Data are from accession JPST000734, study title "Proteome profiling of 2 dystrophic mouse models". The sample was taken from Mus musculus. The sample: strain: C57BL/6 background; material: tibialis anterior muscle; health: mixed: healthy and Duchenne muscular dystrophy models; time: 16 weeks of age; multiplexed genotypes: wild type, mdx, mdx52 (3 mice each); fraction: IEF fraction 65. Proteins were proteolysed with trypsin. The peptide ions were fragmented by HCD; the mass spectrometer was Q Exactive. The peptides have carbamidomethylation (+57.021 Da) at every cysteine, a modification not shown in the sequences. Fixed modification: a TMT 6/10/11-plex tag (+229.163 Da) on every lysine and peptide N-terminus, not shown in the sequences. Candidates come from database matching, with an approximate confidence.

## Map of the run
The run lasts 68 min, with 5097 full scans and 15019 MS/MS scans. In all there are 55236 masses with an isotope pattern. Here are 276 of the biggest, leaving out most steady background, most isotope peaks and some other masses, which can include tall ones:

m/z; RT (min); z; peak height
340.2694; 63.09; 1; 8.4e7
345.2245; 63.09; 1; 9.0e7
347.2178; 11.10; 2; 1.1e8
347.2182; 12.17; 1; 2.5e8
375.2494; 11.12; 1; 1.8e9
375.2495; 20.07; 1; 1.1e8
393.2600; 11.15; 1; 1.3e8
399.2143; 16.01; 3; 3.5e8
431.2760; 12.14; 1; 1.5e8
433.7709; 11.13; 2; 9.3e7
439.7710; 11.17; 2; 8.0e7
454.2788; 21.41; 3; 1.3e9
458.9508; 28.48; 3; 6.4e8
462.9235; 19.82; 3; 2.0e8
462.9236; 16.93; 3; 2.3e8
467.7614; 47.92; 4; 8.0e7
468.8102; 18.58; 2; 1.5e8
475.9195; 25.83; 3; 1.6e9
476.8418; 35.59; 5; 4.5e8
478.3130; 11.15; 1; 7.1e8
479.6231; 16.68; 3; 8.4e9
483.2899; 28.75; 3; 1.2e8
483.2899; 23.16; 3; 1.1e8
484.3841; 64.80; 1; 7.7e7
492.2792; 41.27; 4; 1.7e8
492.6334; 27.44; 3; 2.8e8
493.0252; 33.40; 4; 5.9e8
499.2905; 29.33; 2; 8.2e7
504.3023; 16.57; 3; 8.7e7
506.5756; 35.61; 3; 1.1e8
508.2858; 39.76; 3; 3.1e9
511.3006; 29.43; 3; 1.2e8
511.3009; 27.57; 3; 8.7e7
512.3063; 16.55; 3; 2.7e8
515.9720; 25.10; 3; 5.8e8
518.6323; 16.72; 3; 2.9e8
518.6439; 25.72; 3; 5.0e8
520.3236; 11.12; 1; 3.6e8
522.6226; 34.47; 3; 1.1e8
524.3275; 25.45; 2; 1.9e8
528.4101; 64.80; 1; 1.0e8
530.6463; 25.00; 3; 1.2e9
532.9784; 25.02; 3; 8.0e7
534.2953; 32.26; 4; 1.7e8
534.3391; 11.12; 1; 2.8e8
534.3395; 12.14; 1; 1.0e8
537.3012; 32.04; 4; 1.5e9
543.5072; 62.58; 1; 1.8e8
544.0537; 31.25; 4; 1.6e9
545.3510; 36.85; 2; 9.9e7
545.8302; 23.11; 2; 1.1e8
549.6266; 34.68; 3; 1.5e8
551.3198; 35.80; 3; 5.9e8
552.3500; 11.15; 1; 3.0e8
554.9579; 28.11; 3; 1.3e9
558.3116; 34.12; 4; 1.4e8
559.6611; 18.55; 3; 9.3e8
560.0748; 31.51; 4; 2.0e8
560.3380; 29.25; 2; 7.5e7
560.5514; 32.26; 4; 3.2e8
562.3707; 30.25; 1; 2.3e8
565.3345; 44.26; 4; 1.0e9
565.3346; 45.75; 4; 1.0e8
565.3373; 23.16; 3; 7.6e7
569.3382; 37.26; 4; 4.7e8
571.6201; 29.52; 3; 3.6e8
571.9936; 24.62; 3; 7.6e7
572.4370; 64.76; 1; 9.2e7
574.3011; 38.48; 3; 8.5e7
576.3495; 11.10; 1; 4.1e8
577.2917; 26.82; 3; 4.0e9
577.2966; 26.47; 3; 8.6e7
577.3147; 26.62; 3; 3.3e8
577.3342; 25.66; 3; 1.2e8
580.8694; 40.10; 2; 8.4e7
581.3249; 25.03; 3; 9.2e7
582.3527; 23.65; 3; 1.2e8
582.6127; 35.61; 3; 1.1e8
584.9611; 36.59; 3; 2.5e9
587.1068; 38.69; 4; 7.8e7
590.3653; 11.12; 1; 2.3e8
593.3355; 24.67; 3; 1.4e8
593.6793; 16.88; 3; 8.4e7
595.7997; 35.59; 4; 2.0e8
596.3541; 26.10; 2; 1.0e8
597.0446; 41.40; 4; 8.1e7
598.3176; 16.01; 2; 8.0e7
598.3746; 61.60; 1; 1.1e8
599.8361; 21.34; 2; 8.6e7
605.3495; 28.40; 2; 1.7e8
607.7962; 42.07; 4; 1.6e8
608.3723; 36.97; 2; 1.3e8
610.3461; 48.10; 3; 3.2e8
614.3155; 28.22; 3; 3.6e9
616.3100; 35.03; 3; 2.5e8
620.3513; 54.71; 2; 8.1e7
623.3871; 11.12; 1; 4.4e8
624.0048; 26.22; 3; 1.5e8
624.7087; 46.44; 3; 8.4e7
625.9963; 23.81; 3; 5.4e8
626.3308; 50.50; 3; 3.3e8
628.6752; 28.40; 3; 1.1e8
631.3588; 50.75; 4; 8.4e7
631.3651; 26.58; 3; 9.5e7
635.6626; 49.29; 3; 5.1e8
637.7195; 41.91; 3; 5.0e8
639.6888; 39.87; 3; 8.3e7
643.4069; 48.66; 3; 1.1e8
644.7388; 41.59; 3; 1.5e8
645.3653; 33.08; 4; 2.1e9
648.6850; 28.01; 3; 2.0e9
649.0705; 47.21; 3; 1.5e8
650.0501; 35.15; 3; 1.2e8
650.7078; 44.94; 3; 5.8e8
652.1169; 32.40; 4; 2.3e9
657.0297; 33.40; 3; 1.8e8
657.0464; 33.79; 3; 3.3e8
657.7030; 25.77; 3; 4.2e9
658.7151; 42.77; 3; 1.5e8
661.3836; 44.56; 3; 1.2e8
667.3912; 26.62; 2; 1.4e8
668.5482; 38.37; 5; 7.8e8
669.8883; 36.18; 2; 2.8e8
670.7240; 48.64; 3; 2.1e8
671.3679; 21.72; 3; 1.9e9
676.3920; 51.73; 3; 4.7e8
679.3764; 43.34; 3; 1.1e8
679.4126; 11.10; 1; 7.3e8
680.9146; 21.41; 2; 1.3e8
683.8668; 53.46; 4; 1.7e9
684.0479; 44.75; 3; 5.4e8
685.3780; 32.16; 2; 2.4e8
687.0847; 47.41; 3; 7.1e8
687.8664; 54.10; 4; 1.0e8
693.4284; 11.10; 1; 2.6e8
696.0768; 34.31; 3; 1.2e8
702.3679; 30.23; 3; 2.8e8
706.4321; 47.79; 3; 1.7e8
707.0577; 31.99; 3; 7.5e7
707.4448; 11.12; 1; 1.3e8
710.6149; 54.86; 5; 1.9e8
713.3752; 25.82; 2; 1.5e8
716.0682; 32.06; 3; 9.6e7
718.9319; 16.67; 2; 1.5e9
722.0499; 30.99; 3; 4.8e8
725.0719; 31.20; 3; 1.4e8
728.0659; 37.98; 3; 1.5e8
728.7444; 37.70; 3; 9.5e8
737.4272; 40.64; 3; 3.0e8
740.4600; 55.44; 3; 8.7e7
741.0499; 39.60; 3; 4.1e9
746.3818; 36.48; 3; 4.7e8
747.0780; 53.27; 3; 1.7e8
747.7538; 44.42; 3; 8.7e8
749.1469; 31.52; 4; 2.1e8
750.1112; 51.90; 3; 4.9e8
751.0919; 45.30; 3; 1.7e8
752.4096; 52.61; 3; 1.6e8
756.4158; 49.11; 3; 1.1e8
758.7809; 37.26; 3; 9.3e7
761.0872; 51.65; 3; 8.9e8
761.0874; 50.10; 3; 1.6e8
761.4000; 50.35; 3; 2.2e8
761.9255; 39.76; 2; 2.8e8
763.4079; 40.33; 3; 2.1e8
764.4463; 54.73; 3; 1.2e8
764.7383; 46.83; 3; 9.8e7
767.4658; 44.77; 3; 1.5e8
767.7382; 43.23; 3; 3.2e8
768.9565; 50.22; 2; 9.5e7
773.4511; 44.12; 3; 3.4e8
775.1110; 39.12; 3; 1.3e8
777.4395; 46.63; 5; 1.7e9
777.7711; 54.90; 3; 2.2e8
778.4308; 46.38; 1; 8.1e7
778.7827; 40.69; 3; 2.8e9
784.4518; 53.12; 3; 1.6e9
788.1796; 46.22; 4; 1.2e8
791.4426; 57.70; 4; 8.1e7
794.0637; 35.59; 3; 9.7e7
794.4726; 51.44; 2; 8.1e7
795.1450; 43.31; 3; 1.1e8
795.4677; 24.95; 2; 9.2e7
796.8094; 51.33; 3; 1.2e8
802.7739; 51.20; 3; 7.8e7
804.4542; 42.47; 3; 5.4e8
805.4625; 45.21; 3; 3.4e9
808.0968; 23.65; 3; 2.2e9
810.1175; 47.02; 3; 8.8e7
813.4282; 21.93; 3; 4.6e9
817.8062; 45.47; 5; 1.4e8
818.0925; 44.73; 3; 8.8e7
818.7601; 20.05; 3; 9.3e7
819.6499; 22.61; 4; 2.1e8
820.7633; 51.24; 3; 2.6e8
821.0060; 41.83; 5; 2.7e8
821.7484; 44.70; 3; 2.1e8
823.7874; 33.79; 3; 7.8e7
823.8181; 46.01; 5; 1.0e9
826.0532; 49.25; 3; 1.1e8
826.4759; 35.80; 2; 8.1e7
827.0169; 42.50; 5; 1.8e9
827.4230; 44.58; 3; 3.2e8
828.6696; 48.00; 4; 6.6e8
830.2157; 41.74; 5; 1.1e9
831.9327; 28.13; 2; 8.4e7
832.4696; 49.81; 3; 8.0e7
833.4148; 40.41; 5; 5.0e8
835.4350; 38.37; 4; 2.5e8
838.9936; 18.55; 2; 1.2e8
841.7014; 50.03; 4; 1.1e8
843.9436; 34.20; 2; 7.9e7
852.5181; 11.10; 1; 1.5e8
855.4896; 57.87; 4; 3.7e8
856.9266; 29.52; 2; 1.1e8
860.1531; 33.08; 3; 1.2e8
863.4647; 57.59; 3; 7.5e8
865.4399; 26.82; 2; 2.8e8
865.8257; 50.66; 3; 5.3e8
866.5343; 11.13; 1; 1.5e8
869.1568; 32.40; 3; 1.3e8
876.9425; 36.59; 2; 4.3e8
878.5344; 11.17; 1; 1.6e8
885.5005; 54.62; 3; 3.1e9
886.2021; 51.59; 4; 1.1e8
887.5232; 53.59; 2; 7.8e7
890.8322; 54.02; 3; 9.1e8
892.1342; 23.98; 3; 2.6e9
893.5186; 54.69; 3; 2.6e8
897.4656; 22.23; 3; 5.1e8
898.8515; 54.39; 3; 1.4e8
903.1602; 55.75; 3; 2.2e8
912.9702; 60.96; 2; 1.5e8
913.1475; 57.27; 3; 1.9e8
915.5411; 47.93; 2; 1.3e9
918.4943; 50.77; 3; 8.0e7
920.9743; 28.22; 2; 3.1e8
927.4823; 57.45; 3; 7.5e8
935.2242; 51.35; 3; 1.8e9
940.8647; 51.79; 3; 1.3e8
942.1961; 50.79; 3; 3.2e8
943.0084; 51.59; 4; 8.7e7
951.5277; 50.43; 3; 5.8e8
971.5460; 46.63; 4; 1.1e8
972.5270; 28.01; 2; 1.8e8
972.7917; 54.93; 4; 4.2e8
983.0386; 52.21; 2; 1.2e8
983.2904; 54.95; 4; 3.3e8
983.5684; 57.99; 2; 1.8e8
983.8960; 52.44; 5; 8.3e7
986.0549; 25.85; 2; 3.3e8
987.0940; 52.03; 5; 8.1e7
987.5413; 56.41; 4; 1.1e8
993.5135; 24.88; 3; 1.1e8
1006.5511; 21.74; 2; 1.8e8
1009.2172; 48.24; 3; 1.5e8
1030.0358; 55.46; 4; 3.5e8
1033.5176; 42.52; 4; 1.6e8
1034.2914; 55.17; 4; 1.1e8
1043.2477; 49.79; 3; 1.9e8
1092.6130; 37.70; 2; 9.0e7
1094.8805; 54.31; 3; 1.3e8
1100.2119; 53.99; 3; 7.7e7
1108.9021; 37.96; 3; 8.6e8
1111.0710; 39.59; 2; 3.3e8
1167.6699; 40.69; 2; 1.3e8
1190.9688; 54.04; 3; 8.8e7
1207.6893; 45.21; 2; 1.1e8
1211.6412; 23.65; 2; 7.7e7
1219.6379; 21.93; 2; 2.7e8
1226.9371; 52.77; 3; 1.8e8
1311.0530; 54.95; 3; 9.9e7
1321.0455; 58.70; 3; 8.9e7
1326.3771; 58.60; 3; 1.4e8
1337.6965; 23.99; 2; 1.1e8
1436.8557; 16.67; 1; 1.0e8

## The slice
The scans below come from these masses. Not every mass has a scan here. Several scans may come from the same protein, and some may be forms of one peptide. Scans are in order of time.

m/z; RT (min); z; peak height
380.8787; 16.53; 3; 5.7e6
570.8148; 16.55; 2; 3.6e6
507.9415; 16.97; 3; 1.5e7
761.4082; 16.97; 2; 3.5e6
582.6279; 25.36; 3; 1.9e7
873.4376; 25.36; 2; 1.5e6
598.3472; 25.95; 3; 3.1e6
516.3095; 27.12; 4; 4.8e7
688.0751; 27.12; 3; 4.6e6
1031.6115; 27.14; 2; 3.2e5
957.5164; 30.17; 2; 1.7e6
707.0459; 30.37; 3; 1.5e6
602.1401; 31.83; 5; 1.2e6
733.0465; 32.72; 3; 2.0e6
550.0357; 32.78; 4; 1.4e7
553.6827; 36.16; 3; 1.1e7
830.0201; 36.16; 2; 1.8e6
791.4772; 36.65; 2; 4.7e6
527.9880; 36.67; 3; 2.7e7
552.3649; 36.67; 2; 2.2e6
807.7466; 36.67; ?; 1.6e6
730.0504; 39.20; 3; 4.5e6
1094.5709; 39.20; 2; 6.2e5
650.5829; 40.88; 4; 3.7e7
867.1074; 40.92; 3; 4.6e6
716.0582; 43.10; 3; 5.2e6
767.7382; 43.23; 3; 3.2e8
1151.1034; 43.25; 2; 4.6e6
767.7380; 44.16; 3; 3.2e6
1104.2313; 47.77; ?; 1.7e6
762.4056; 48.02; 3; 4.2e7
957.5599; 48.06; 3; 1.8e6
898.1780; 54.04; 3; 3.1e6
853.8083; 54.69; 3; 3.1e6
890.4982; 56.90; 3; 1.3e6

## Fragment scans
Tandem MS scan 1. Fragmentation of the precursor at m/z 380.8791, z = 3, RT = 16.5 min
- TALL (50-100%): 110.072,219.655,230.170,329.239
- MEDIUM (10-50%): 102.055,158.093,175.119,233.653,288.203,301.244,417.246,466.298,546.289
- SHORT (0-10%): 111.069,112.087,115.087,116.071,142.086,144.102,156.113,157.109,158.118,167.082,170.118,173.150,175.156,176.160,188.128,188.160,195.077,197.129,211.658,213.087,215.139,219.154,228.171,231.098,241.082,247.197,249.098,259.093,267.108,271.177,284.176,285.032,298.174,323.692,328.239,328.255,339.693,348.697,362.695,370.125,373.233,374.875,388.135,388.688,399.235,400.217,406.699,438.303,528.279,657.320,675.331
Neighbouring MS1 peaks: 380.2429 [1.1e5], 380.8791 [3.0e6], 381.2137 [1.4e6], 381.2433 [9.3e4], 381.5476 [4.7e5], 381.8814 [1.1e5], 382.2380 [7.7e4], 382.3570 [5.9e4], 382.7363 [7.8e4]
Assigned peaks: y(1)+ +R 175.12; y(2)+ +I 288.20; y(3)+ +E 417.25; y(4)+ +E 546.29; y(5)+ +E 675.33; y(6)++ +H 406.70; b(1)+ +V 329.24; b(2)+ +H 466.30; b(2)++ 233.65; b(3)++ +E 298.17; b(4)++ +E 362.70; y(1)-H2O+ 157.11; y(1)-NH3+ 158.09; y(2)-NH3+ 271.18; y(3)-H2O+ 399.24; y(3)-NH3+ 400.22; y(4)-H2O+ 528.28; y(5)-H2O+ 657.32; a(1)+ 301.24; a(2)+ 438.30; parent-H2O+++ 374.88; internal EE-CO 231.10; internal EE-H2O 241.08; internal HE-H2O 249.10; internal EE 259.09; internal HE 267.11; internal EEE-H2O 370.13; internal EEE 388.14; immonium E 102.06; immonium H 110.07; immonium R-NH3 112.09; tag ion 230.17
Peptide candidates:
#1 VHEEEIR: confident
Source protein: Desmin (Des, P31001)

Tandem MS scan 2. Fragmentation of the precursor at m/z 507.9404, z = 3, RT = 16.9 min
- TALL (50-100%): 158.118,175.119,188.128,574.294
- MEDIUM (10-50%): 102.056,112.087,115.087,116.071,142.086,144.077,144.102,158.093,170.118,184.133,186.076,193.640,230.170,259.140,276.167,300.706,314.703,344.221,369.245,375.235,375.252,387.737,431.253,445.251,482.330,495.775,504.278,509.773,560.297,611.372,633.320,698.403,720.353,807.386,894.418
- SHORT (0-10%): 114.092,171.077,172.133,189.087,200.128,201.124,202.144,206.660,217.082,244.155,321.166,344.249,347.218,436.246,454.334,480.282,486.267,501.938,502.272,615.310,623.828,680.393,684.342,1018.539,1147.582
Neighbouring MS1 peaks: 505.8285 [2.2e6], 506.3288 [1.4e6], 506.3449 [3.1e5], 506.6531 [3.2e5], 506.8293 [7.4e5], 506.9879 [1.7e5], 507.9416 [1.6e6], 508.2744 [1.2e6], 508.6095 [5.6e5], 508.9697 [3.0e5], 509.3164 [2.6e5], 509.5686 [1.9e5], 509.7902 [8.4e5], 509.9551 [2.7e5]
Assigned peaks: y(1)+ +R 175.12; y(2)+ +T 276.17; y(3)+ +V 375.24; y(4)+ +E 504.28; y(5)+ +E 633.32; y(6)+ +S 720.35; y(7)+ +S 807.39; y(8)+ +S 894.42; b(1)++ +R 193.64; b(3)++ +LE 314.70; b(6)++ +SSS 445.25; b(7)+ +E 1018.54; b(7)++ 509.77; b(8)+ +E 1147.58; b(8)++ 574.29; b(9)++ +V 623.83; y(1)-NH3+ 158.09; y(2)-NH3+ 259.14; y(4)-H2O+ 486.27; y(5)-H2O+ 615.31; b(2)-NH3+ 482.33; b(3)-NH3+ 611.37; b(4)-NH3+ 698.40; b(6)-H2O++ 436.25; parent-H2O+++ 501.94; internal ES-CO 189.09; internal VT 201.12; internal ES 217.08; immonium E 102.06; immonium R-NH3 112.09; tag ion 230.17; parent-H2O+++ isotope 502.27
Peptide candidates:
#1 RLESSSEEVTR: confident
Source protein: Myocilin (Myoc, O70624)

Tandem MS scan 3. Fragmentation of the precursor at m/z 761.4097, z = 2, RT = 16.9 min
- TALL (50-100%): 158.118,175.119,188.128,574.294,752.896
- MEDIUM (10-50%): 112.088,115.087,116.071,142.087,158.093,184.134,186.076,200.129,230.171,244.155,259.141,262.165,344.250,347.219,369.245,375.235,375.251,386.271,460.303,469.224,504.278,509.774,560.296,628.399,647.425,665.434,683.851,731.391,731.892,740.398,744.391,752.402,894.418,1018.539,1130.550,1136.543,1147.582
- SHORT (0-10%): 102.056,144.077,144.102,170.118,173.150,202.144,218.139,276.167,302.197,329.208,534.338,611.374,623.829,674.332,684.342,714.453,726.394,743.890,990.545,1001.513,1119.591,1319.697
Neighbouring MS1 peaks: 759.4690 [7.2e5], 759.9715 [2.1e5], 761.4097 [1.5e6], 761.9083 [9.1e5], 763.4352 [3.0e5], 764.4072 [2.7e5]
Same neutral mass as scan 2, in a different charge state and at about the same time. Shared peaks include that scan's b(8)+, b(8)++, b(9)++, y(1)+, y(2)+, y(3)+, y(4)+ and y(8)+.
Assigned peaks: y(1)+ +R 175.12; y(2)+ +T 276.17; y(3)+ +V 375.24; y(4)+ +E 504.28; y(8)+ 894.42; y(10)+ +LE 1136.54; b(1)+ +R 386.27; b(3)+ +LE 628.40; b(7)+ 1018.54; b(7)++ 509.77; b(8)+ +E 1147.58; b(8)++ 574.29; b(9)++ +V 623.83; y(1)-NH3+ 158.09; y(2)-NH3+ 259.14; b(3)-NH3+ 611.37; b(7)-NH3+ 1001.51; b(8)-NH3+ 1130.55; a(7)+ 990.55; a(8)+ 1119.59; parent-H2O++ 752.40; parent-NH3++ 752.90; immonium E 102.06; immonium R-NH3 112.09; tag ion 230.17
Peptide candidates:
#1 RLESSSEEVTR: confident
Source protein: Myocilin (Myoc, O70624)

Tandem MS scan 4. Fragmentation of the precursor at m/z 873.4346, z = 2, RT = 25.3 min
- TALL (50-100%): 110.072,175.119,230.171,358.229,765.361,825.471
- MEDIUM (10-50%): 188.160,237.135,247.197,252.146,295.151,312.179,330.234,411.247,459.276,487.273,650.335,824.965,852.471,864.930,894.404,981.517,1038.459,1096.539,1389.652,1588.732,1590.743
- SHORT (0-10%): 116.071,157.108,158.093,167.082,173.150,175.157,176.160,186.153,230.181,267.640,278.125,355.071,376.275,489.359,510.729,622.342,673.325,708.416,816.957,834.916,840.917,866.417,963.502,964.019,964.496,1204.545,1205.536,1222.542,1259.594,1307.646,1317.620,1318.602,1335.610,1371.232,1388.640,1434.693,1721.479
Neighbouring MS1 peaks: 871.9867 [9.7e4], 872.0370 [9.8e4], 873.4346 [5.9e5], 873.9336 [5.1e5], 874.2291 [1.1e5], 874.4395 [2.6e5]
Assigned peaks: y(1)+ +R 175.12; y(2)+ +H 312.18; y(3)+ +V 411.25; y(6)+ +PSI 708.42; y(8)+ +SG 852.47; y(9)+ +E 981.52; y(10)+ +D 1096.54; y(11)+ +Y 1259.59; y(12)+ +E 1388.64; b(1)+ +Q 358.23; b(2)+ +E 487.27; b(3)+ +Y 650.34; b(4)+ +D 765.36; b(5)+ +E 894.40; b(7)+ +SG 1038.46; b(9)+ +PS 1222.54; b(11)+ +IV 1434.69; y(1)-H2O+ 157.11; y(1)-NH3+ 158.09; y(2)-NH3+ 295.15; y(9)-H2O+ 963.50; b(9)-H2O+ 1204.55; b(10)-H2O+ 1317.62; b(10)-NH3+ 1318.60; a(1)+ 330.23; a(2)+ 459.28; a(3)+ 622.34; parent-NH3++ 864.93; internal VH 237.14; immonium H 110.07; tag ion 230.17
Peptide candidates:
#1 QEYDESGPSIVHR: confident
Source protein: Actin, cytoplasmic 2 (Actg1, P63260) (or a close relative)

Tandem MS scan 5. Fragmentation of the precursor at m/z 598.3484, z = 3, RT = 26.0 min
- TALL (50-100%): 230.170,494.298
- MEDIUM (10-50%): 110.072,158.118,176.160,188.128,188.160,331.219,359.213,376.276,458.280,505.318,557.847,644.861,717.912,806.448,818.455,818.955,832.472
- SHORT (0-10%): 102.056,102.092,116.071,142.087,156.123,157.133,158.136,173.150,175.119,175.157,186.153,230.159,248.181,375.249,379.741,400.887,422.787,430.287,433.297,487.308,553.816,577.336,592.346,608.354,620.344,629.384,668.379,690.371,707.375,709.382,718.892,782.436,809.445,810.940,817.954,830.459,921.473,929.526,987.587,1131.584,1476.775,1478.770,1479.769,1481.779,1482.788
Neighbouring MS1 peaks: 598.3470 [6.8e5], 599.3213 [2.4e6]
Assigned peaks: y(1)+ +K 376.28; y(2)+ +E 505.32; y(3)+ +D 620.34; y(4)+ +S 707.38; y(5)+ +V 806.45; y(6)+ +D 921.47; y(8)++ +GK 668.38; y(9)++ +V 717.91; b(1)+ +E 359.21; b(2)+ +V 458.28; b(5)+ +GKD 987.59; b(5)++ 494.30; b(8)++ +VSD 644.86; b(9)++ +E 709.38; a(1)+ 331.22; a(2)+ 430.29; a(3)+ 487.31; parent-H2O+++ 592.35; internal VGKD 629.38; immonium E 102.06; tag ion 230.17
Peptide candidates:
#1 EVGKDVSDEK: confident
Source protein: Citrate synthase, mitochondrial (Cs, Q9CZU6)

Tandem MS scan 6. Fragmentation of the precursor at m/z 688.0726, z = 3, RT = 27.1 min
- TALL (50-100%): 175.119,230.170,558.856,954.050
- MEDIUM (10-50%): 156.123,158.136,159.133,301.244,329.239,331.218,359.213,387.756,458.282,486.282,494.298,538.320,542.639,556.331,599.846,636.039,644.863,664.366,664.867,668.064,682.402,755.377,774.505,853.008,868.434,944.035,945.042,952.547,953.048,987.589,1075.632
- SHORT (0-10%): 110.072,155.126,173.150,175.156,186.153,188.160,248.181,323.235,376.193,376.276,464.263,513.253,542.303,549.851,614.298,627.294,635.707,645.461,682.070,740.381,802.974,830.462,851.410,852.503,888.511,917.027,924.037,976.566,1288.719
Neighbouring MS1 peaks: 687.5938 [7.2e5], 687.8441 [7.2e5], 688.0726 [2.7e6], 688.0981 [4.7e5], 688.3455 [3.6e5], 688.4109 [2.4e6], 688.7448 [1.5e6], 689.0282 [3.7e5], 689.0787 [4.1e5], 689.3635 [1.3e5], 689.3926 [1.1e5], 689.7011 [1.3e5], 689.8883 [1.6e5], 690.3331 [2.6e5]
Against scan 5, this peptide measures about 269.17 Da heavier. Shared peaks include scan 5's b(1)+, b(2)+, b(5)+, b(5)++ and b(8)++. Shifted by that mass, divided by the ion's charge: scan 5's y(1)+ to 645.46 (y(3)+ here), y(2)+ to 774.51 (y(4)+ here), y(4)+ to 976.57 (y(6)+ here), y(5)+ to 1075.63 (y(7)+ here), y(8)++ to 802.97 (y(10)++ here).
Assigned peaks: y(1)+ +R 175.12; y(3)+ +KL 645.46; y(3)++ 323.24; y(4)+ +E 774.51; y(4)++ 387.76; y(6)+ +SD 976.57; y(7)+ +V 1075.63; y(7)++ 538.32; y(10)++ +GKD 802.97; y(11)++ +V 852.50; b(1)+ +E 359.21; b(2)+ +V 458.28; b(5)+ +GKD 987.59; b(5)++ 494.30; b(8)+ +VSD 1288.72; b(8)++ 644.86; a(1)+ 331.22; parent-H2O+++ 682.07; parent-NH3+++ 682.40; tag ion 230.17; y(11)++ isotope 853.01
Peptide candidates:
#1 EVGKDVSDEKLR: probable
Source protein: Citrate synthase, mitochondrial (Cs, Q9CZU6)

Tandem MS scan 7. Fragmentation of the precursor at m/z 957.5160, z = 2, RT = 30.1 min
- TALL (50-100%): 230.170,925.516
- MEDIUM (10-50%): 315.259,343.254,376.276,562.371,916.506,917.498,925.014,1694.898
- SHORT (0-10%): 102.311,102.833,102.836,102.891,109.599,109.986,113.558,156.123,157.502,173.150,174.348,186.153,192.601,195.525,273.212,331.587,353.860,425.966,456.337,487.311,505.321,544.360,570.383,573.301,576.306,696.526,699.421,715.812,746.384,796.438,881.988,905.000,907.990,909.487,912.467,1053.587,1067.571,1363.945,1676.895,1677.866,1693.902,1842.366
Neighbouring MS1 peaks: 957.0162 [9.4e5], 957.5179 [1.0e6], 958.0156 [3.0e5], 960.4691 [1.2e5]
Assigned peaks: y(1)+ +K 376.28; y(2)+ +E 505.32; y(4)+ +QY 796.44; y(6)+ +RD 1067.57; b(1)+ +I 343.25; b(2)+ +L 456.34; b(3)+ +N 570.38; b(4)+ +E 699.42; y(2)-H2O+ 487.31; b(7)-CH4SO+ 1053.59; a(1)+ 315.26; parent-CH4SO++ 925.01; tag ion 230.17; parent-CH4SO++ isotope 925.52
Peptide candidates:
#1 ILNEM[Oxidation]RDQYEK isolated at M+1: confident
Source protein: Keratin, type I cytoskeletal 14 (Krt14, Q61781) (or a close relative), a common contaminant

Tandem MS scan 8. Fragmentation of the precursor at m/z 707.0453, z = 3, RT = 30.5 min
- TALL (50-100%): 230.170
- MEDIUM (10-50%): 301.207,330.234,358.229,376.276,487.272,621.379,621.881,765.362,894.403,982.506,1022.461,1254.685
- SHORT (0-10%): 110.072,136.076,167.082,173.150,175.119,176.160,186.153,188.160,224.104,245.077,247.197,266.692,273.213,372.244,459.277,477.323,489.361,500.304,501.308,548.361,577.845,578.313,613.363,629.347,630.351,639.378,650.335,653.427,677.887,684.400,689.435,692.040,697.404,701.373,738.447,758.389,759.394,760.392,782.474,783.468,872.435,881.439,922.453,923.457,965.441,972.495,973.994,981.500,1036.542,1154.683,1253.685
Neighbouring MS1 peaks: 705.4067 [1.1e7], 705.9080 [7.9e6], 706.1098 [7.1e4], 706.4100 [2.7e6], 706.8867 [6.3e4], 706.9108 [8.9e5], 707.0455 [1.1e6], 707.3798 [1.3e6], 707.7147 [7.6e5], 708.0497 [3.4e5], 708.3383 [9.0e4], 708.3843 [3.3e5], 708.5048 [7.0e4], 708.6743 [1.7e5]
Relative to scan 4, this peptide measures about 373.26 Da heavier. Recurring here: scan 4's b(1)+, b(2)+, b(3)+, b(4)+ and b(5)+.
Assigned peaks: y(1)+ +K 376.28; y(2)++ +R 266.69; y(9)++ 613.36; y(10)++ +E 677.89; b(1)+ +Q 358.23; b(2)+ +E 487.27; b(3)+ +Y 650.34; b(4)+ +D 765.36; b(5)+ +E 894.40; b(13)++ 872.44; a(1)+ 330.23; a(2)+ 459.28; parent-NH3+++ 701.37; immonium H 110.07; immonium Y 136.08; tag ion 230.17
Peptide candidates:
#1 QEYDESGP[Oxidation]SIVHRK: possible
#2 QEYDESGPSIVH[Oxidation]RK: unlikely
The doubt is over which residue is modified.
Source protein: Actin, cytoplasmic 2 (Actg1, P63260) (or a close relative), if the peptide is right

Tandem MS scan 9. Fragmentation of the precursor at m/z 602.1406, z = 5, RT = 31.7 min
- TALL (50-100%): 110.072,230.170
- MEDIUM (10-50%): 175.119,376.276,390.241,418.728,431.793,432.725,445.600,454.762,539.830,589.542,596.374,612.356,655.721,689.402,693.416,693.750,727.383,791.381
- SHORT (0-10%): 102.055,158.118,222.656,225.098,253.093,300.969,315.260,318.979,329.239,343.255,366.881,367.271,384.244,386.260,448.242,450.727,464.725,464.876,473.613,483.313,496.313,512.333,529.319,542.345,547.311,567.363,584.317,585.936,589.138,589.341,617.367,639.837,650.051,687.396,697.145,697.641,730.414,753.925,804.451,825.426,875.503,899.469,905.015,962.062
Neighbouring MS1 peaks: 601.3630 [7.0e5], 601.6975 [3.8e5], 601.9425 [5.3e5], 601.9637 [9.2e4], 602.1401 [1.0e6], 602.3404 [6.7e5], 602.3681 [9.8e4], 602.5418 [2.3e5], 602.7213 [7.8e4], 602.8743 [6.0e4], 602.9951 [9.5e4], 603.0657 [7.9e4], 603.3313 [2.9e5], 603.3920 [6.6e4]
Assigned peaks: y(1)+ +K 376.28; y(2)++ +K 367.27; y(3)++ +E 431.79; y(4)++ +E 496.31; y(5)++ +S 539.83; y(6)++ +L 596.37; y(8)++ +GE 689.40; y(9)++ +E 753.93; y(10)++ +T 804.45; y(11)+++ +K 655.72; y(12)+++ +L 693.42; b(2)+ +M[Oxidation]A 448.24; b(3)+ +V 547.31; b(5)+ +ED 791.38; b(6)++ +H 464.73; b(2)-CH4SO+ 384.24; b(3)-CH4SO+ 483.31; b(4)-CH4SO+ 612.36; b(5)-CH4SO+ 727.38; parent-CH4SO^5 589.14; immonium E 102.06; immonium H 110.07; tag ion 230.17; parent-CH4SO^5 isotope 589.34; parent-CH4SO^5 2nd isotope 589.54; y(12)+++ isotope 693.75
Peptide candidates:
#1 M[Oxidation]AVEDHLKTEGELSEEKK isolated at M+1: confident
Source protein: [F-actin]-monooxygenase MICAL3 (Mical3, Q8CJ19)

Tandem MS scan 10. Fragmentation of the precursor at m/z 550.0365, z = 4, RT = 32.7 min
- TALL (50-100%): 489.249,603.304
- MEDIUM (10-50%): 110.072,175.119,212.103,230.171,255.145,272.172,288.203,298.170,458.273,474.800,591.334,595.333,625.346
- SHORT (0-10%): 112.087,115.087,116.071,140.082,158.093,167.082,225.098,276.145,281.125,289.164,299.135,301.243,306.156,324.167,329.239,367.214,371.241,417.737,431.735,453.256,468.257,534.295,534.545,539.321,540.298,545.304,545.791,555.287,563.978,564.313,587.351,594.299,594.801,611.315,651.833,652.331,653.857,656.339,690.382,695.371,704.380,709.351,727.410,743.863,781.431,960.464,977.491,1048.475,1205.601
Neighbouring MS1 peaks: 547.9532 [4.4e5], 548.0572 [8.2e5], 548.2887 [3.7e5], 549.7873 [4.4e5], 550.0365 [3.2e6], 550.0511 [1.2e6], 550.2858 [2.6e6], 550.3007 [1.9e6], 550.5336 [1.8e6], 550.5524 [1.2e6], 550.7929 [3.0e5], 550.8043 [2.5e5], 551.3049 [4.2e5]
Assigned peaks: y(1)+ +R 175.12; y(2)+ +P 272.17; y(3)+ +V 371.24; y(4)+ +S 458.27; y(5)+ +H 595.33; y(5)++ 298.17; y(7)+ +SV 781.43; b(4)++ 367.21; b(5)++ +E 431.74; b(6)+ +D 977.49; b(6)++ 489.25; b(7)++ +I 545.79; b(8)+ +D 1205.60; b(8)++ 603.30; b(9)++ +P 651.83; y(1)-NH3+ 158.09; y(2)-NH3+ 255.15; y(5)-H2O++ 289.16; b(3)-NH3+ 587.35; b(6)-NH3+ 960.46; b(8)-H2O++ 594.30; internal PN 212.10; internal HS 225.10; internal PNS-H2O 281.13; internal PNS 299.14; internal SVH-H2O 306.16; internal SVH 324.17; immonium H 110.07; immonium R-NH3 112.09; tag ion 230.17; b(8)-H2O++ isotope 594.80; b(9)++ isotope 652.33
Peptide candidates:
#1 FRAEEDIDPNSVHSVPR: confident
Source protein: Fibulin-2 (Fbln2, P37889)

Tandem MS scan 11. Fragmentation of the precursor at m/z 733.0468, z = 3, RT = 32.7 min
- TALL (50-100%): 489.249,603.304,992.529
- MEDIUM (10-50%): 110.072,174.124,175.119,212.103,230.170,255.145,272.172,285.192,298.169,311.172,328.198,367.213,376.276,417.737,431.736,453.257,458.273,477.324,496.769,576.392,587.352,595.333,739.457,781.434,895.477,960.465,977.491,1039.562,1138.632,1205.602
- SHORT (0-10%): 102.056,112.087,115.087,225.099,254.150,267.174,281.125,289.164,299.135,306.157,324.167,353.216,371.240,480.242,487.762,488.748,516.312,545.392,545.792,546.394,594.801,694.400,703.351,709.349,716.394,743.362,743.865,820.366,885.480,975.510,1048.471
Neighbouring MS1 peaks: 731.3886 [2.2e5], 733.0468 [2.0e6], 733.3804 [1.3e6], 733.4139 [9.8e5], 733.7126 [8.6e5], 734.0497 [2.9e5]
Same neutral mass as scan 10, in a different charge state and at about the same time. Shared peaks include that scan's b(8)++, y(1)+, y(2)+, y(3)+, y(4)+, y(5)+, y(5)++ and y(7)+.
Assigned peaks: y(1)+ +R 175.12; y(2)+ +P 272.17; y(3)+ +V 371.24; y(4)+ +S 458.27; y(5)+ +H 595.33; y(5)++ 298.17; y(6)+ +V 694.40; y(7)+ +S 781.43; y(8)+ +N 895.48; y(9)+ +P 992.53; y(9)++ 496.77; b(2)++ +FR 267.17; b(4)++ +AE 367.21; b(5)++ +E 431.74; b(6)+ +D 977.49; b(6)++ 489.25; b(7)++ +I 545.79; b(8)+ +D 1205.60; b(8)++ 603.30; y(2)-NH3+ 255.15; y(5)-H2O++ 289.16; y(9)-NH3+ 975.51; y(9)-H2O++ 487.76; b(2)-NH3+ 516.31; b(3)-NH3+ 587.35; b(4)-NH3+ 716.39; b(6)-NH3+ 960.47; b(6)-H2O++ 480.24; b(11)-H2O++ 743.36; internal PN 212.10; internal HS 225.10; internal PNS-H2O 281.13; internal PNS 299.14; internal SVH-H2O 306.16; internal SVH 324.17; immonium E 102.06; immonium H 110.07; immonium R-NH3 112.09; tag ion 230.17; b(11)-H2O++ isotope 743.87
Peptide candidates:
#1 FRAEEDIDPNSVHSVPR: confident
Source protein: Fibulin-2 (Fbln2, P37889)

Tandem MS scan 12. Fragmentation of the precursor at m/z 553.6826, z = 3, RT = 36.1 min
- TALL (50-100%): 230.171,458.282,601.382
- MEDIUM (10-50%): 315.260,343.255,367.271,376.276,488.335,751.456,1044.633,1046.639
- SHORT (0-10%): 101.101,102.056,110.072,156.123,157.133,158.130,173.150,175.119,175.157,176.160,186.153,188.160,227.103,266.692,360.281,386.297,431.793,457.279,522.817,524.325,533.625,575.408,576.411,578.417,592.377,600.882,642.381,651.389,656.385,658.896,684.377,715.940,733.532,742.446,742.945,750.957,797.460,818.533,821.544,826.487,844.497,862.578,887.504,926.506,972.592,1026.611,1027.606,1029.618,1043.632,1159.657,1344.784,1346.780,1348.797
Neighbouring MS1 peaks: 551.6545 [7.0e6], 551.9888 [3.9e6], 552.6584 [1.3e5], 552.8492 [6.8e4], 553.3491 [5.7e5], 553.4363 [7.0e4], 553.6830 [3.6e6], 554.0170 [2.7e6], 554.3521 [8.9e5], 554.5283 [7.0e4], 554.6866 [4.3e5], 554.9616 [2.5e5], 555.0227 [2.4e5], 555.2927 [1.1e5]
Assigned peaks: y(1)+ +K 376.28; y(2)+ +K 733.53; y(2)++ 367.27; y(3)+ +E 862.58; y(3)++ 431.79; y(4)++ +L 488.34; y(6)++ +PE 601.38; y(7)++ +D 658.90; b(1)+ +I 343.26; b(2)+ +D 458.28; b(4)+ +PE 684.38; b(5)+ +L 797.46; b(6)+ +E 926.51; b(7)++ +K 642.38; y(6)-H2O++ 592.38; a(1)+ 315.26; a(4)+ 656.39; internal PE 227.10; internal PELEK 826.49; immonium E 102.06; tag ion 230.17
Peptide candidates:
#1 IDPELEKK: confident
Source protein: Cytochrome c oxidase assembly protein COX16 homolog, mitochondrial (Cox16, Q9CR63)

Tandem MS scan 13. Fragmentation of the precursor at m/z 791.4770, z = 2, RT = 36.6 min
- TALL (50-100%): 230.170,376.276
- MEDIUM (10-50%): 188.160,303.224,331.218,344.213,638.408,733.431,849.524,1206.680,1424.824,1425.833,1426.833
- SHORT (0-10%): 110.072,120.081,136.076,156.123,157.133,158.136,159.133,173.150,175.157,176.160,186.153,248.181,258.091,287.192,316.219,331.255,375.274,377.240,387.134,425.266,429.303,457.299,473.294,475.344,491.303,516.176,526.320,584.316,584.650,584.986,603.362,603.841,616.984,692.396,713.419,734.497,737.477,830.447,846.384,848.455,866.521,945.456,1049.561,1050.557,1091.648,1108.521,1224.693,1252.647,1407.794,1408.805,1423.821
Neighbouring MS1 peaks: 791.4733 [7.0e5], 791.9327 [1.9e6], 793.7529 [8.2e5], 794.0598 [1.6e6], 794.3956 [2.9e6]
Assigned peaks: y(1)+ +K 376.28; y(2)+ +D 491.30; y(4)+ +LE 733.43; y(5)+ +D 848.46; y(6)++ +K 603.36; b(1)+ +F 377.24; b(2)+ +K 734.50; b(3)+ +D 849.52; b(5)+ +LE 1091.65; b(6)+ +D 1206.68; b(6)++ 603.84; y(2)-H2O+ 473.29; y(5)-H2O+ 830.45; immonium F 120.08; tag ion 230.17
Peptide candidates:
#1 FKDLEDK: probable
Source protein: Ubiquitin carboxyl-terminal hydrolase 14 (Usp14, Q9JMA1)

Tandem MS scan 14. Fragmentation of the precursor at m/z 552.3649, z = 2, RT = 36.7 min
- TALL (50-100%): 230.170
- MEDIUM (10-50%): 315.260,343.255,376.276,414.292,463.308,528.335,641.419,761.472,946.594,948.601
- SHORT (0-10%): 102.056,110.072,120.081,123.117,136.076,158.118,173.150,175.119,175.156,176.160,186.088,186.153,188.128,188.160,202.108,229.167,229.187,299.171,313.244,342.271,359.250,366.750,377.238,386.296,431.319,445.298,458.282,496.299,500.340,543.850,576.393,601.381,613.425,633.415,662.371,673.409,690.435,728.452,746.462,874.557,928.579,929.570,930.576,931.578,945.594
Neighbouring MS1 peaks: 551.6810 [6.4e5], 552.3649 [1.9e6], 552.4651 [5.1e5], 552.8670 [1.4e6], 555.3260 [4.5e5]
Assigned peaks: y(1)+ +K 376.28; y(2)+ +S 463.31; y(3)+ +I 576.39; y(4)+ +G 633.42; y(5)+ +G 690.44; y(6)+ +A 761.47; b(1)+ +L 343.26; b(2)+ +A 414.29; b(4)+ +GG 528.34; b(5)+ +I 641.42; b(6)+ +S 728.45; y(1)-NH3+ 359.25; y(2)-H2O+ 445.30; y(5)-NH3+ 673.41; a(1)+ 315.26; a(2)+ 386.30; a(4)+ 500.34; a(5)+ 613.43; parent-NH3++ 543.85; internal AGG 186.09; internal AGGI 299.17; tag ion 230.17
Peptide candidates:
#1 LAGGISK: possible
#2 LGAGISK: unlikely
The order of two neighbouring residues is in doubt.

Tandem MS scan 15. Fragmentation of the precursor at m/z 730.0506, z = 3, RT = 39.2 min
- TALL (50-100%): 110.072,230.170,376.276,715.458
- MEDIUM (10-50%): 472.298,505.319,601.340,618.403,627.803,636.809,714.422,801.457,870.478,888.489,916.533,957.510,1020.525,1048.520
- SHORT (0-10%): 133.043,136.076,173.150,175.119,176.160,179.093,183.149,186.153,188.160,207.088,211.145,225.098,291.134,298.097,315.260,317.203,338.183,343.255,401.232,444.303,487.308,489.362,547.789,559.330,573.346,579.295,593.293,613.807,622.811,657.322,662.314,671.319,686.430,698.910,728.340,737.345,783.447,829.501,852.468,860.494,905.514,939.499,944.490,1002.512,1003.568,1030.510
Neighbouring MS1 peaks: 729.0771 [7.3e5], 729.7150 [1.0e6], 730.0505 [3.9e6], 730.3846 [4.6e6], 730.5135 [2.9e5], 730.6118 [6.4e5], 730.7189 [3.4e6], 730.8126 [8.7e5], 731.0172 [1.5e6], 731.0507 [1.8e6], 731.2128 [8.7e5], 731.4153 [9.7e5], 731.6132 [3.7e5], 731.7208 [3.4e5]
Assigned peaks: y(1)+ +K 376.28; y(2)+ +E 505.32; y(3)+ +L 618.40; y(4)+ +P 715.46; y(5)+ +N 829.50; y(6)+ +S 916.53; y(7)+ +S 1003.57; b(1)+ +L 343.26; b(2)+ +E 472.30; b(3)+ +E 601.34; b(4)+ +I 714.42; b(5)+ +S 801.46; b(6)+ +S 888.49; b(7)+ +C 1048.52; b(8)++ +H 593.29; b(9)++ +S 636.81; b(11)++ +SN 737.35; y(2)-H2O+ 487.31; b(5)-H2O+ 783.45; b(6)-H2O+ 870.48; b(7)-H2O+ 1030.51; b(9)-H2O++ 627.80; b(10)-H2O++ 671.32; b(11)-H2O++ 728.34; a(1)+ 315.26; a(2)+ 444.30; a(3)+ 573.35; a(4)+ 686.43; a(6)+ 860.49; a(7)+ 1020.53; internal PL-CO 183.15; internal HS-H2O 207.09; internal PL 211.15; internal HS 225.10; internal CH 298.10; immonium H 110.07; immonium C(cam) 133.04; tag ion 230.17
Peptide candidates:
#1 LEEISSCHSSNPLEK: confident
Source protein: Myosin light chain kinase family member 4 (Mylk4, Q5SUV5)

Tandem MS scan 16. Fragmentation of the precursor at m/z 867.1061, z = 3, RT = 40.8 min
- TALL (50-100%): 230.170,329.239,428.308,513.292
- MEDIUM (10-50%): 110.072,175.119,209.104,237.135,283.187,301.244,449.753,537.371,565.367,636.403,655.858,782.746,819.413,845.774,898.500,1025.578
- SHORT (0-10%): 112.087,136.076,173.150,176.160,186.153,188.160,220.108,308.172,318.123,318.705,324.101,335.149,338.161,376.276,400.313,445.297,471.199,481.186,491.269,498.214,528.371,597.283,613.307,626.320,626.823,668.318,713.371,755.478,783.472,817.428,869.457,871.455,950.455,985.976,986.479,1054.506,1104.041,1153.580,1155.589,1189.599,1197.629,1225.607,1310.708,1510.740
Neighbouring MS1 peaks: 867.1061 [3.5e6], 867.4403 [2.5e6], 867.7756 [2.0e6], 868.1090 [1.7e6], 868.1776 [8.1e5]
Assigned peaks: y(1)+ +R 175.12; y(2)+ +C 335.15; y(3)+ +Y 498.21; y(4)+ +V 597.28; y(5)+ +A 668.32; y(6)+ +K 1025.58; y(6)++ 513.29; y(8)+ +GD 1197.63; y(9)+ +L 1310.71; y(9)++ 655.86; y(10)++ +D 713.37; b(1)+ +V 329.24; b(2)+ +V 428.31; b(3)+ +H 565.37; b(3)++ 283.19; b(4)+ +A 636.40; b(4)++ 318.71; b(5)+ +F 783.47; b(6)+ +D 898.50; b(6)++ 449.75; y(2)-NH3+ 318.12; y(3)-NH3+ 481.19; b(9)-CH4SO+ 1225.61; b(12)-CH4SO+ 1510.74; a(1)+ 301.24; a(2)+ 400.31; a(3)+ 537.37; a(5)+ 755.48; parent-CH4SO+++ 845.77; internal HA 209.10; internal VH 237.14; internal VHA 308.17; internal YC 324.10; internal HAFD 471.20; internal KAV 528.37; immonium H 110.07; immonium R-NH3 112.09; immonium Y 136.08; tag ion 230.17
Peptide candidates:
#1 VVHAFDM[Oxidation]EDLGDKAVYCR: confident
Source protein: CDGSH iron-sulfur domain-containing protein 1 (Cisd1, Q91WS0)

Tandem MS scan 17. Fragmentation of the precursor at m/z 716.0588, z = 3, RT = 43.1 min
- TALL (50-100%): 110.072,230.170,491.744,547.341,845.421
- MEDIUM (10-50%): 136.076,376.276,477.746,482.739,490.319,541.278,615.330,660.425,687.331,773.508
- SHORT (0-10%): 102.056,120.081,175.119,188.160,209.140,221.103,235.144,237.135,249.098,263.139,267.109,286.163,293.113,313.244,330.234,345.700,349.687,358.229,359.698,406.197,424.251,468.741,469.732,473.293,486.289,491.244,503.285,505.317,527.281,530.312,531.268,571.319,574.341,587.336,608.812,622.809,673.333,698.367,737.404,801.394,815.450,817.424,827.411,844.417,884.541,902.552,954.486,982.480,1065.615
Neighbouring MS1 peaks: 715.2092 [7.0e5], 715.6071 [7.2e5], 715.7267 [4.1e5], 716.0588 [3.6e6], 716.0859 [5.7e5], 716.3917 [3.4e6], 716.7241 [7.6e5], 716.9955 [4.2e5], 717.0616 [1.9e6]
Assigned peaks: y(1)+ +K 376.28; y(2)+ +N 490.32; y(3)+ +G 547.34; y(4)+ +L 660.43; y(5)+ +L 773.51; y(6)+ +E 902.55; y(7)+ +Y 1065.62; b(1)+ +Q 358.23; b(2)+ +Q 486.29; b(3)+ +E 615.33; b(5)+ +TE 845.42; b(6)+ +H 982.48; b(6)++ 491.74; b(7)++ +V 541.28; b(8)++ +Y 622.81; b(9)++ +E 687.33; y(2)-NH3+ 473.29; y(3)-NH3+ 530.31; y(6)-H2O+ 884.54; b(4)-H2O+ 698.37; b(5)-H2O+ 827.41; b(6)-H2O++ 482.74; a(1)+ 330.23; a(3)+ 587.34; a(5)+ 817.42; a(6)+ 954.49; internal HV-CO 209.14; internal VY-CO 235.14; internal HV 237.14; internal EH-H2O 249.10; internal VY 263.14; internal EH 267.11; internal YE 293.11; internal YEL 406.20; immonium E 102.06; immonium H 110.07; immonium Y 136.08; tag ion 230.17
Peptide candidates:
#1 QQETEHVYELLGNK: confident
Source protein: Myomegalin (Pde4dip, Q80YT7)

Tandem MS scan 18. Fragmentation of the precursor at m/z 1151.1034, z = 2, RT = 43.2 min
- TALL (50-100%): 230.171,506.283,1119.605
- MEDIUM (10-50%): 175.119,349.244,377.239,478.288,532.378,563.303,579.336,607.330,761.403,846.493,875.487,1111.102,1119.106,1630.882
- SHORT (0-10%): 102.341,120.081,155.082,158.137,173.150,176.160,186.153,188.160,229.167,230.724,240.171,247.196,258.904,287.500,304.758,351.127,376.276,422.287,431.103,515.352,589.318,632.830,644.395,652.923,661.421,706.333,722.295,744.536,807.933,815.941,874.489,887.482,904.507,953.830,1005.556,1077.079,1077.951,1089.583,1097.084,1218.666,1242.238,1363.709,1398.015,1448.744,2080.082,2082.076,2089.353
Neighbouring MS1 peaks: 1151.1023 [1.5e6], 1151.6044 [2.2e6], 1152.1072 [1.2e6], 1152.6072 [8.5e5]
Assigned peaks: y(1)+ +R 175.12; y(2)+ +K 532.38; y(3)+ +E 661.42; y(5)+ +NE 904.51; y(6)+ +T 1005.56; b(1)+ +F 377.24; b(2)+ +E 506.28; b(3)+ +T 607.33; b(5)+ +PG 761.40; b(6)+ +I 874.49; y(2)-NH3+ 515.35; y(3)-NH3+ 644.40; y(5)-NH3+ 887.48; y(12)-CH4SO+ 1630.88; b(3)-H2O+ 589.32; a(1)+ 349.24; a(2)+ 478.29; a(3)+ 579.34; a(6)+ 846.49; parent-CH4SO++ 1119.11; internal PG 155.08; immonium F 120.08; tag ion 230.17
Peptide candidates:
#1 FETPGIM[Oxidation]QFTNEEKR: confident
Source protein: 2-oxoglutarate dehydrogenase complex component E1 (Ogdh, Q60597)

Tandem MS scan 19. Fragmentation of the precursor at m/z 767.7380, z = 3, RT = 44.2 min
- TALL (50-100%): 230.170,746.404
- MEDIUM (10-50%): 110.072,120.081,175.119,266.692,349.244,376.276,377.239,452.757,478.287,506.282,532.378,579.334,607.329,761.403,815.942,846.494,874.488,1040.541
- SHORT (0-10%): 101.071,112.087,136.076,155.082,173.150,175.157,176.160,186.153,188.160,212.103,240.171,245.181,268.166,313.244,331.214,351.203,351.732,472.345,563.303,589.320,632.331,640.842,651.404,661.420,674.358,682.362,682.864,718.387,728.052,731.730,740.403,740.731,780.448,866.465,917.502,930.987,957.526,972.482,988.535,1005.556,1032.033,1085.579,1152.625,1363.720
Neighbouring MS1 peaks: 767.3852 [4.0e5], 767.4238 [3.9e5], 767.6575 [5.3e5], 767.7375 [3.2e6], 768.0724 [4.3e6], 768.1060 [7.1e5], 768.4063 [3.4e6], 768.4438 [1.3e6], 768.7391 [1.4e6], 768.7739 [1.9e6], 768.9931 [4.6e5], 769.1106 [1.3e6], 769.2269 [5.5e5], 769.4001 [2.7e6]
The same neutral mass as scan 18, in a different charge state. Shared peaks include scan 18's b(2)+, b(3)+, b(5)+, b(6)+, y(1)+, y(2)+, y(3)+ and y(6)+.
Assigned peaks: y(1)+ +R 175.12; y(2)+ +K 532.38; y(2)++ 266.69; y(3)+ +E 661.42; y(3)++ 331.21; y(5)++ +NE 452.76; y(6)+ +T 1005.56; y(7)+ +F 1152.63; y(8)++ +Q 640.84; b(1)+ +F 377.24; b(2)+ +E 506.28; b(3)+ +T 607.33; b(5)+ +PG 761.40; b(6)+ +I 874.49; y(6)-NH3+ 988.54; y(8)-NH3++ 632.33; y(9)-CH4SO+ 1363.72; b(3)-H2O+ 589.32; b(7)-CH4SO+ 957.53; b(8)-CH4SO+ 1085.58; a(1)+ 349.24; a(2)+ 478.29; a(3)+ 579.33; a(6)+ 846.49; parent-CH4SO+++ 746.40; internal PG 155.08; internal PGI 268.17; immonium Q 101.07; immonium R-NH3 112.09; immonium F 120.08; tag ion 230.17
Peptide candidates:
#1 FETPGIM[Oxidation]QFTNEEKR: confident
Source protein: 2-oxoglutarate dehydrogenase complex component E1 (Ogdh, Q60597)

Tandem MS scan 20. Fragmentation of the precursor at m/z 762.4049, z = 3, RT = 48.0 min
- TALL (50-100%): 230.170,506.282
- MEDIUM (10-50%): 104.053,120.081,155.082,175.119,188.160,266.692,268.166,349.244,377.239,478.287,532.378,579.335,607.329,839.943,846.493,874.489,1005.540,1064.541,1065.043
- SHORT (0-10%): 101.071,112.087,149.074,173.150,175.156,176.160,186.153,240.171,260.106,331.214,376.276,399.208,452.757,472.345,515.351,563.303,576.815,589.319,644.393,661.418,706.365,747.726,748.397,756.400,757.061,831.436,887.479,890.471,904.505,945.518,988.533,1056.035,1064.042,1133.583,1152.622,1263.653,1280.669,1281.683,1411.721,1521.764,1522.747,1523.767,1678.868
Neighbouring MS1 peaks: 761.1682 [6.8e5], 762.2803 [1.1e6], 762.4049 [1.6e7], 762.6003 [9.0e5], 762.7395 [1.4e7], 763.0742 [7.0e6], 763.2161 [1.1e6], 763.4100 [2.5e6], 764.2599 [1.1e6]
Compared with scan 19, this peptide measures about 16.00 Da lighter. Shared peaks include scan 19's b(6)+, y(1)+, y(2)+, y(2)++, y(3)+, y(3)++, y(5)++ and y(7)+.
Assigned peaks: y(1)+ +R 175.12; y(2)+ +K 532.38; y(2)++ 266.69; y(3)+ +E 661.42; y(3)++ 331.21; y(5)+ +NE 904.51; y(5)++ 452.76; y(7)+ +FT 1152.62; y(7)++ 576.82; y(9)+ +MQ 1411.72; y(9)++ 706.37; y(12)+ +PGI 1678.87; y(12)++ 839.94; y(13)++ +T 890.47; b(1)+ +F 377.24; b(2)+ +E 506.28; b(3)+ +T 607.33; b(6)+ +PGI 874.49; b(8)+ +MQ 1133.58; y(2)-NH3+ 515.35; y(3)-NH3+ 644.39; y(5)-NH3+ 887.48; y(6)-NH3+ 988.53; y(12)-NH3++ 831.44; b(3)-H2O+ 589.32; a(1)+ 349.24; a(2)+ 478.29; a(3)+ 579.34; a(6)+ 846.49; parent-H2O+++ 756.40; internal PG 155.08; internal MQ 260.11; internal PGI 268.17; internal PGIM 399.21; immonium Q 101.07; immonium M 104.05; immonium R-NH3 112.09; immonium F 120.08; tag ion 230.17
Peptide candidates:
#1 FETPGIMQFTNEEKR: confident
Source protein: 2-oxoglutarate dehydrogenase complex component E1 (Ogdh, Q60597)

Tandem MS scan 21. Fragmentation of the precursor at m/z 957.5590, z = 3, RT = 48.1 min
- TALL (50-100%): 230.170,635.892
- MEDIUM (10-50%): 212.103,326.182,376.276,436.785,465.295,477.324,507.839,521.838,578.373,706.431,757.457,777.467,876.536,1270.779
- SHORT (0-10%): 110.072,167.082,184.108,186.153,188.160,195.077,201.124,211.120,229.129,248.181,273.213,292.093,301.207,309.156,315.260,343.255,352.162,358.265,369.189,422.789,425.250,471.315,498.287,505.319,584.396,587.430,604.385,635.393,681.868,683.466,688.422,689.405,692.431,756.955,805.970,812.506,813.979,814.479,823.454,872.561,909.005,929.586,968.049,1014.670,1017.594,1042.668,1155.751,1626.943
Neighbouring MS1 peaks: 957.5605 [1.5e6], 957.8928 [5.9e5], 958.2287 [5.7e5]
Assigned peaks: y(1)+ +K 376.28; y(2)+ +T 477.32; y(3)+ +T 578.37; y(4)+ +Q 706.43; y(5)+ +A 777.47; y(6)+ +V 876.54; b(1)+ +K 587.43; b(4)+ +GVE 872.56; b(4)++ 436.79; b(5)+ +G 929.59; b(5)++ 465.30; b(6)+ +L 1042.67; b(6)++ 521.84; b(7)+ +I 1155.75; b(8)+ +D 1270.78; b(8)++ 635.89; b(9)++ +I 692.43; b(10)++ +E 756.96; b(11)+ +N 1626.94; b(11)++ 813.98; y(1)-H2O+ 358.27; y(4)-H2O+ 688.42; y(4)-NH3+ 689.41; a(6)+ 1014.67; internal NP-CO 184.11; internal NP 212.10; internal PN[Deamidated]R 369.19; tag ion 230.17; b(10)++ isotope 757.46; b(11)++ isotope 814.48
Peptide candidates:
#1 KGVEGLIDIENPN[Deamidated]RVAQTTK: likely
#2 KGVEGLIDIENPNRVAQTTK isolated at M+1: unlikely
Deamidation and a 13C precursor both add about 1 Da.
Source protein: 28 kDa heat- and acid-stable phosphoprotein (Pdap1, Q3UHX2)

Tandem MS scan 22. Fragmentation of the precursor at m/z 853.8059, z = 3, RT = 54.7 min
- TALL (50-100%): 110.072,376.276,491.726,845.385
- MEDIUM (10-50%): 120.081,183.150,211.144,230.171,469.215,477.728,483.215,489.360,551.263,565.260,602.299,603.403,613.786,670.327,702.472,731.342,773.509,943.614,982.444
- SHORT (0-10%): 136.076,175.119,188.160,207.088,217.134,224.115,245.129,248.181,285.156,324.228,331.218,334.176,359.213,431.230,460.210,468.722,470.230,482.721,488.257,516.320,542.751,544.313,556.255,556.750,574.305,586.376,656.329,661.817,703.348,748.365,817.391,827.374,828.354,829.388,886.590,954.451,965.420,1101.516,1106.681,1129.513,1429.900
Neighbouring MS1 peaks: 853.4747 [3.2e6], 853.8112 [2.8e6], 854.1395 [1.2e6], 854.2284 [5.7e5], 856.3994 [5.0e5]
Assigned peaks: y(1)+ +K 376.28; y(2)+ +I 489.36; y(3)+ +N 603.40; y(4)+ +V 702.47; y(5)+ +A 773.51; y(6)+ +I 886.59; y(7)+ +G 943.61; y(8)+ +Y 1106.68; y(11)+ +PII 1429.90; b(1)+ +E 359.21; b(2)+ +E 488.26; b(3)+ +N 602.30; b(4)+ +E 731.34; b(5)+ +N 845.39; b(6)+ +H 982.44; b(6)++ 491.73; b(7)+ +F 1129.51; b(7)++ 565.26; b(8)++ +P 613.79; b(9)++ +I 670.33; y(3)-NH3+ 586.38; b(5)-H2O+ 827.37; b(5)-NH3+ 828.35; b(6)-NH3+ 965.42; b(6)-H2O++ 482.72; b(6)-NH3++ 483.22; b(7)-H2O++ 556.26; b(7)-NH3++ 556.75; b(9)-NH3++ 661.82; a(1)+ 331.22; a(3)+ 574.31; a(4)+ 703.35; a(5)+ 817.39; a(6)+ 954.45; a(7)+ 1101.52; internal PI-CO 183.15; internal PI 211.14; internal FP-CO 217.13; internal FP 245.13; internal AVN 285.16; internal PII 324.23; internal IYG 334.18; internal PIIYG 544.31; immonium H 110.07; immonium F 120.08; immonium Y 136.08; tag ion 230.17
Peptide candidates:
#1 EENENHFPIIYGIAVNIK isolated at M+1: confident
Source protein: Protein N-terminal asparagine amidohydrolase (Ntan1, Q64311)

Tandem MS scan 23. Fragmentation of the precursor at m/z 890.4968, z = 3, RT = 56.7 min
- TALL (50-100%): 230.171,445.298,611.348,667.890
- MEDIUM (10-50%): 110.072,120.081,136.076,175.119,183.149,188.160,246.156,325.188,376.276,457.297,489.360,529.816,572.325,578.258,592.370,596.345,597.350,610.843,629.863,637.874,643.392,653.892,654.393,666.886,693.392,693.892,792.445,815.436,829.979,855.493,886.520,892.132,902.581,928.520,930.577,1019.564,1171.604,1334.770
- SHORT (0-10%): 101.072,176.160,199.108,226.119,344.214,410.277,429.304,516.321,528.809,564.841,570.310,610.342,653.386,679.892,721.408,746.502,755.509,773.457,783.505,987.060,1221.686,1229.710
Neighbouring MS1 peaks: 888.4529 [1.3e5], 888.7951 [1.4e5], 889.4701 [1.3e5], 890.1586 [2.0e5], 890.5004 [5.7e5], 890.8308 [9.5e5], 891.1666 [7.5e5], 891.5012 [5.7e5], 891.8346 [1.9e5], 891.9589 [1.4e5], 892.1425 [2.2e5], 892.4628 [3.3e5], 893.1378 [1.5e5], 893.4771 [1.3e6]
Assigned peaks: y(1)+ +R 175.12; y(5)+ 643.39; y(7)+ +GD 815.44; y(8)+ +I 928.52; y(10)+ +NE 1171.60; b(6)+ 783.51; b(7)+ +F 930.58; b(9)++ +PT 564.84; b(11)++ +EQ 693.39; a(6)+ 755.51; a(7)+ 902.58; immonium Q 101.07; immonium F 120.08; tag ion 230.17; b(11)++ isotope 693.89
Peptide candidates:
#1 RVGIGAFPTEQINEIGDLLQNR: probable
Source protein: Adenylosuccinate synthetase isozyme 1 (Adss1, P28650)

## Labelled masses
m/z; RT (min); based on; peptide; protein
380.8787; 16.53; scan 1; VHEEEIR; Des
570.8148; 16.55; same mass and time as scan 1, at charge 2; VHEEEIR; Des
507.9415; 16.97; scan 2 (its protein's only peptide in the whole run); RLESSSEEVTR; Myoc (rests on one peptide)
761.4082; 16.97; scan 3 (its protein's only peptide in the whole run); RLESSSEEVTR; Myoc (rests on one peptide)
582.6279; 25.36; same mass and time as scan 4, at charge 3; QEYDESGPSIVHR; Actg1 (or a close relative)
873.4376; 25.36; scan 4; QEYDESGPSIVHR; Actg1 (or a close relative)
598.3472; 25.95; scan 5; EVGKDVSDEK; Cs
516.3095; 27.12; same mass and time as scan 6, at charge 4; EVGKDVSDEKLR; Cs
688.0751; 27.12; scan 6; EVGKDVSDEKLR; Cs
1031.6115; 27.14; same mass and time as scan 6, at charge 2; EVGKDVSDEKLR; Cs
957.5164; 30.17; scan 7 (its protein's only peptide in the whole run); ILNEM[Oxidation]RDQYEK isolated at M+1; Krt14 (or a close relative), a contaminant (rests on one peptide)
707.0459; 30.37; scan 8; QEYDESGP[Oxidation]SIVHRK (uncertain); Actg1 (or a close relative), if the peptide is right
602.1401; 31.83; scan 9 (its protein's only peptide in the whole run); M[Oxidation]AVEDHLKTEGELSEEKK isolated at M+1; Mical3 (rests on one peptide)
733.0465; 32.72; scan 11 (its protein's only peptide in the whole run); FRAEEDIDPNSVHSVPR; Fbln2 (rests on one peptide)
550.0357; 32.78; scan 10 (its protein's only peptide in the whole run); FRAEEDIDPNSVHSVPR; Fbln2 (rests on one peptide)
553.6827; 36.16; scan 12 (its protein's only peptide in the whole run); IDPELEKK; Cox16 (rests on one peptide)
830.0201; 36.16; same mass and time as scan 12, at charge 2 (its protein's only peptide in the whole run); IDPELEKK; Cox16 (rests on one peptide)
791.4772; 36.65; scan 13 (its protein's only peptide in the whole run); FKDLEDK; Usp14 (rests on one peptide)
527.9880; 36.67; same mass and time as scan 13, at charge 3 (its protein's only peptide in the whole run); FKDLEDK; Usp14 (rests on one peptide)
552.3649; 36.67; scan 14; LAGGISK (only a guess); -
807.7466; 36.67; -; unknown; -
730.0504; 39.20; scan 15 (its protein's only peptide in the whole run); LEEISSCHSSNPLEK; Mylk4 (rests on one peptide)
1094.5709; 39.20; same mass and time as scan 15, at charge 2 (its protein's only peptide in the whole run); LEEISSCHSSNPLEK; Mylk4 (rests on one peptide)
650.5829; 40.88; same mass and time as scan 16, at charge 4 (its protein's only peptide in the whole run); VVHAFDM[Oxidation]EDLGDKAVYCR; Cisd1 (rests on one peptide)
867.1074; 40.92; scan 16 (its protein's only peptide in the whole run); VVHAFDM[Oxidation]EDLGDKAVYCR; Cisd1 (rests on one peptide)
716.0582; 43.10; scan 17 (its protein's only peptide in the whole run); QQETEHVYELLGNK; Pde4dip (rests on one peptide)
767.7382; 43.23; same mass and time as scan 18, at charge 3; FETPGIM[Oxidation]QFTNEEKR; Ogdh
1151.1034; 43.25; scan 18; FETPGIM[Oxidation]QFTNEEKR; Ogdh
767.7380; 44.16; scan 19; FETPGIM[Oxidation]QFTNEEKR; Ogdh
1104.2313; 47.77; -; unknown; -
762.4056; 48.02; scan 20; FETPGIMQFTNEEKR; Ogdh
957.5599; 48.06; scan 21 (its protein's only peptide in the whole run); KGVEGLIDIENPN[Deamidated]RVAQTTK (uncertain); Pdap1 (rests on one peptide)
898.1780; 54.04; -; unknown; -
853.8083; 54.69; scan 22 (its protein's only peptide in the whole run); EENENHFPIIYGIAVNIK isolated at M+1; Ntan1 (rests on one peptide)
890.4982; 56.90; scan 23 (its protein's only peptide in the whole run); RVGIGAFPTEQINEIGDLLQNR; Adss1 (rests on one peptide)

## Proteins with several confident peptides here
- Scans 5 and 6: 2 peptides of Citrate synthase, mitochondrial (Cs, Q9CZU6). These scans cover residues 318-329 of its 464 residues.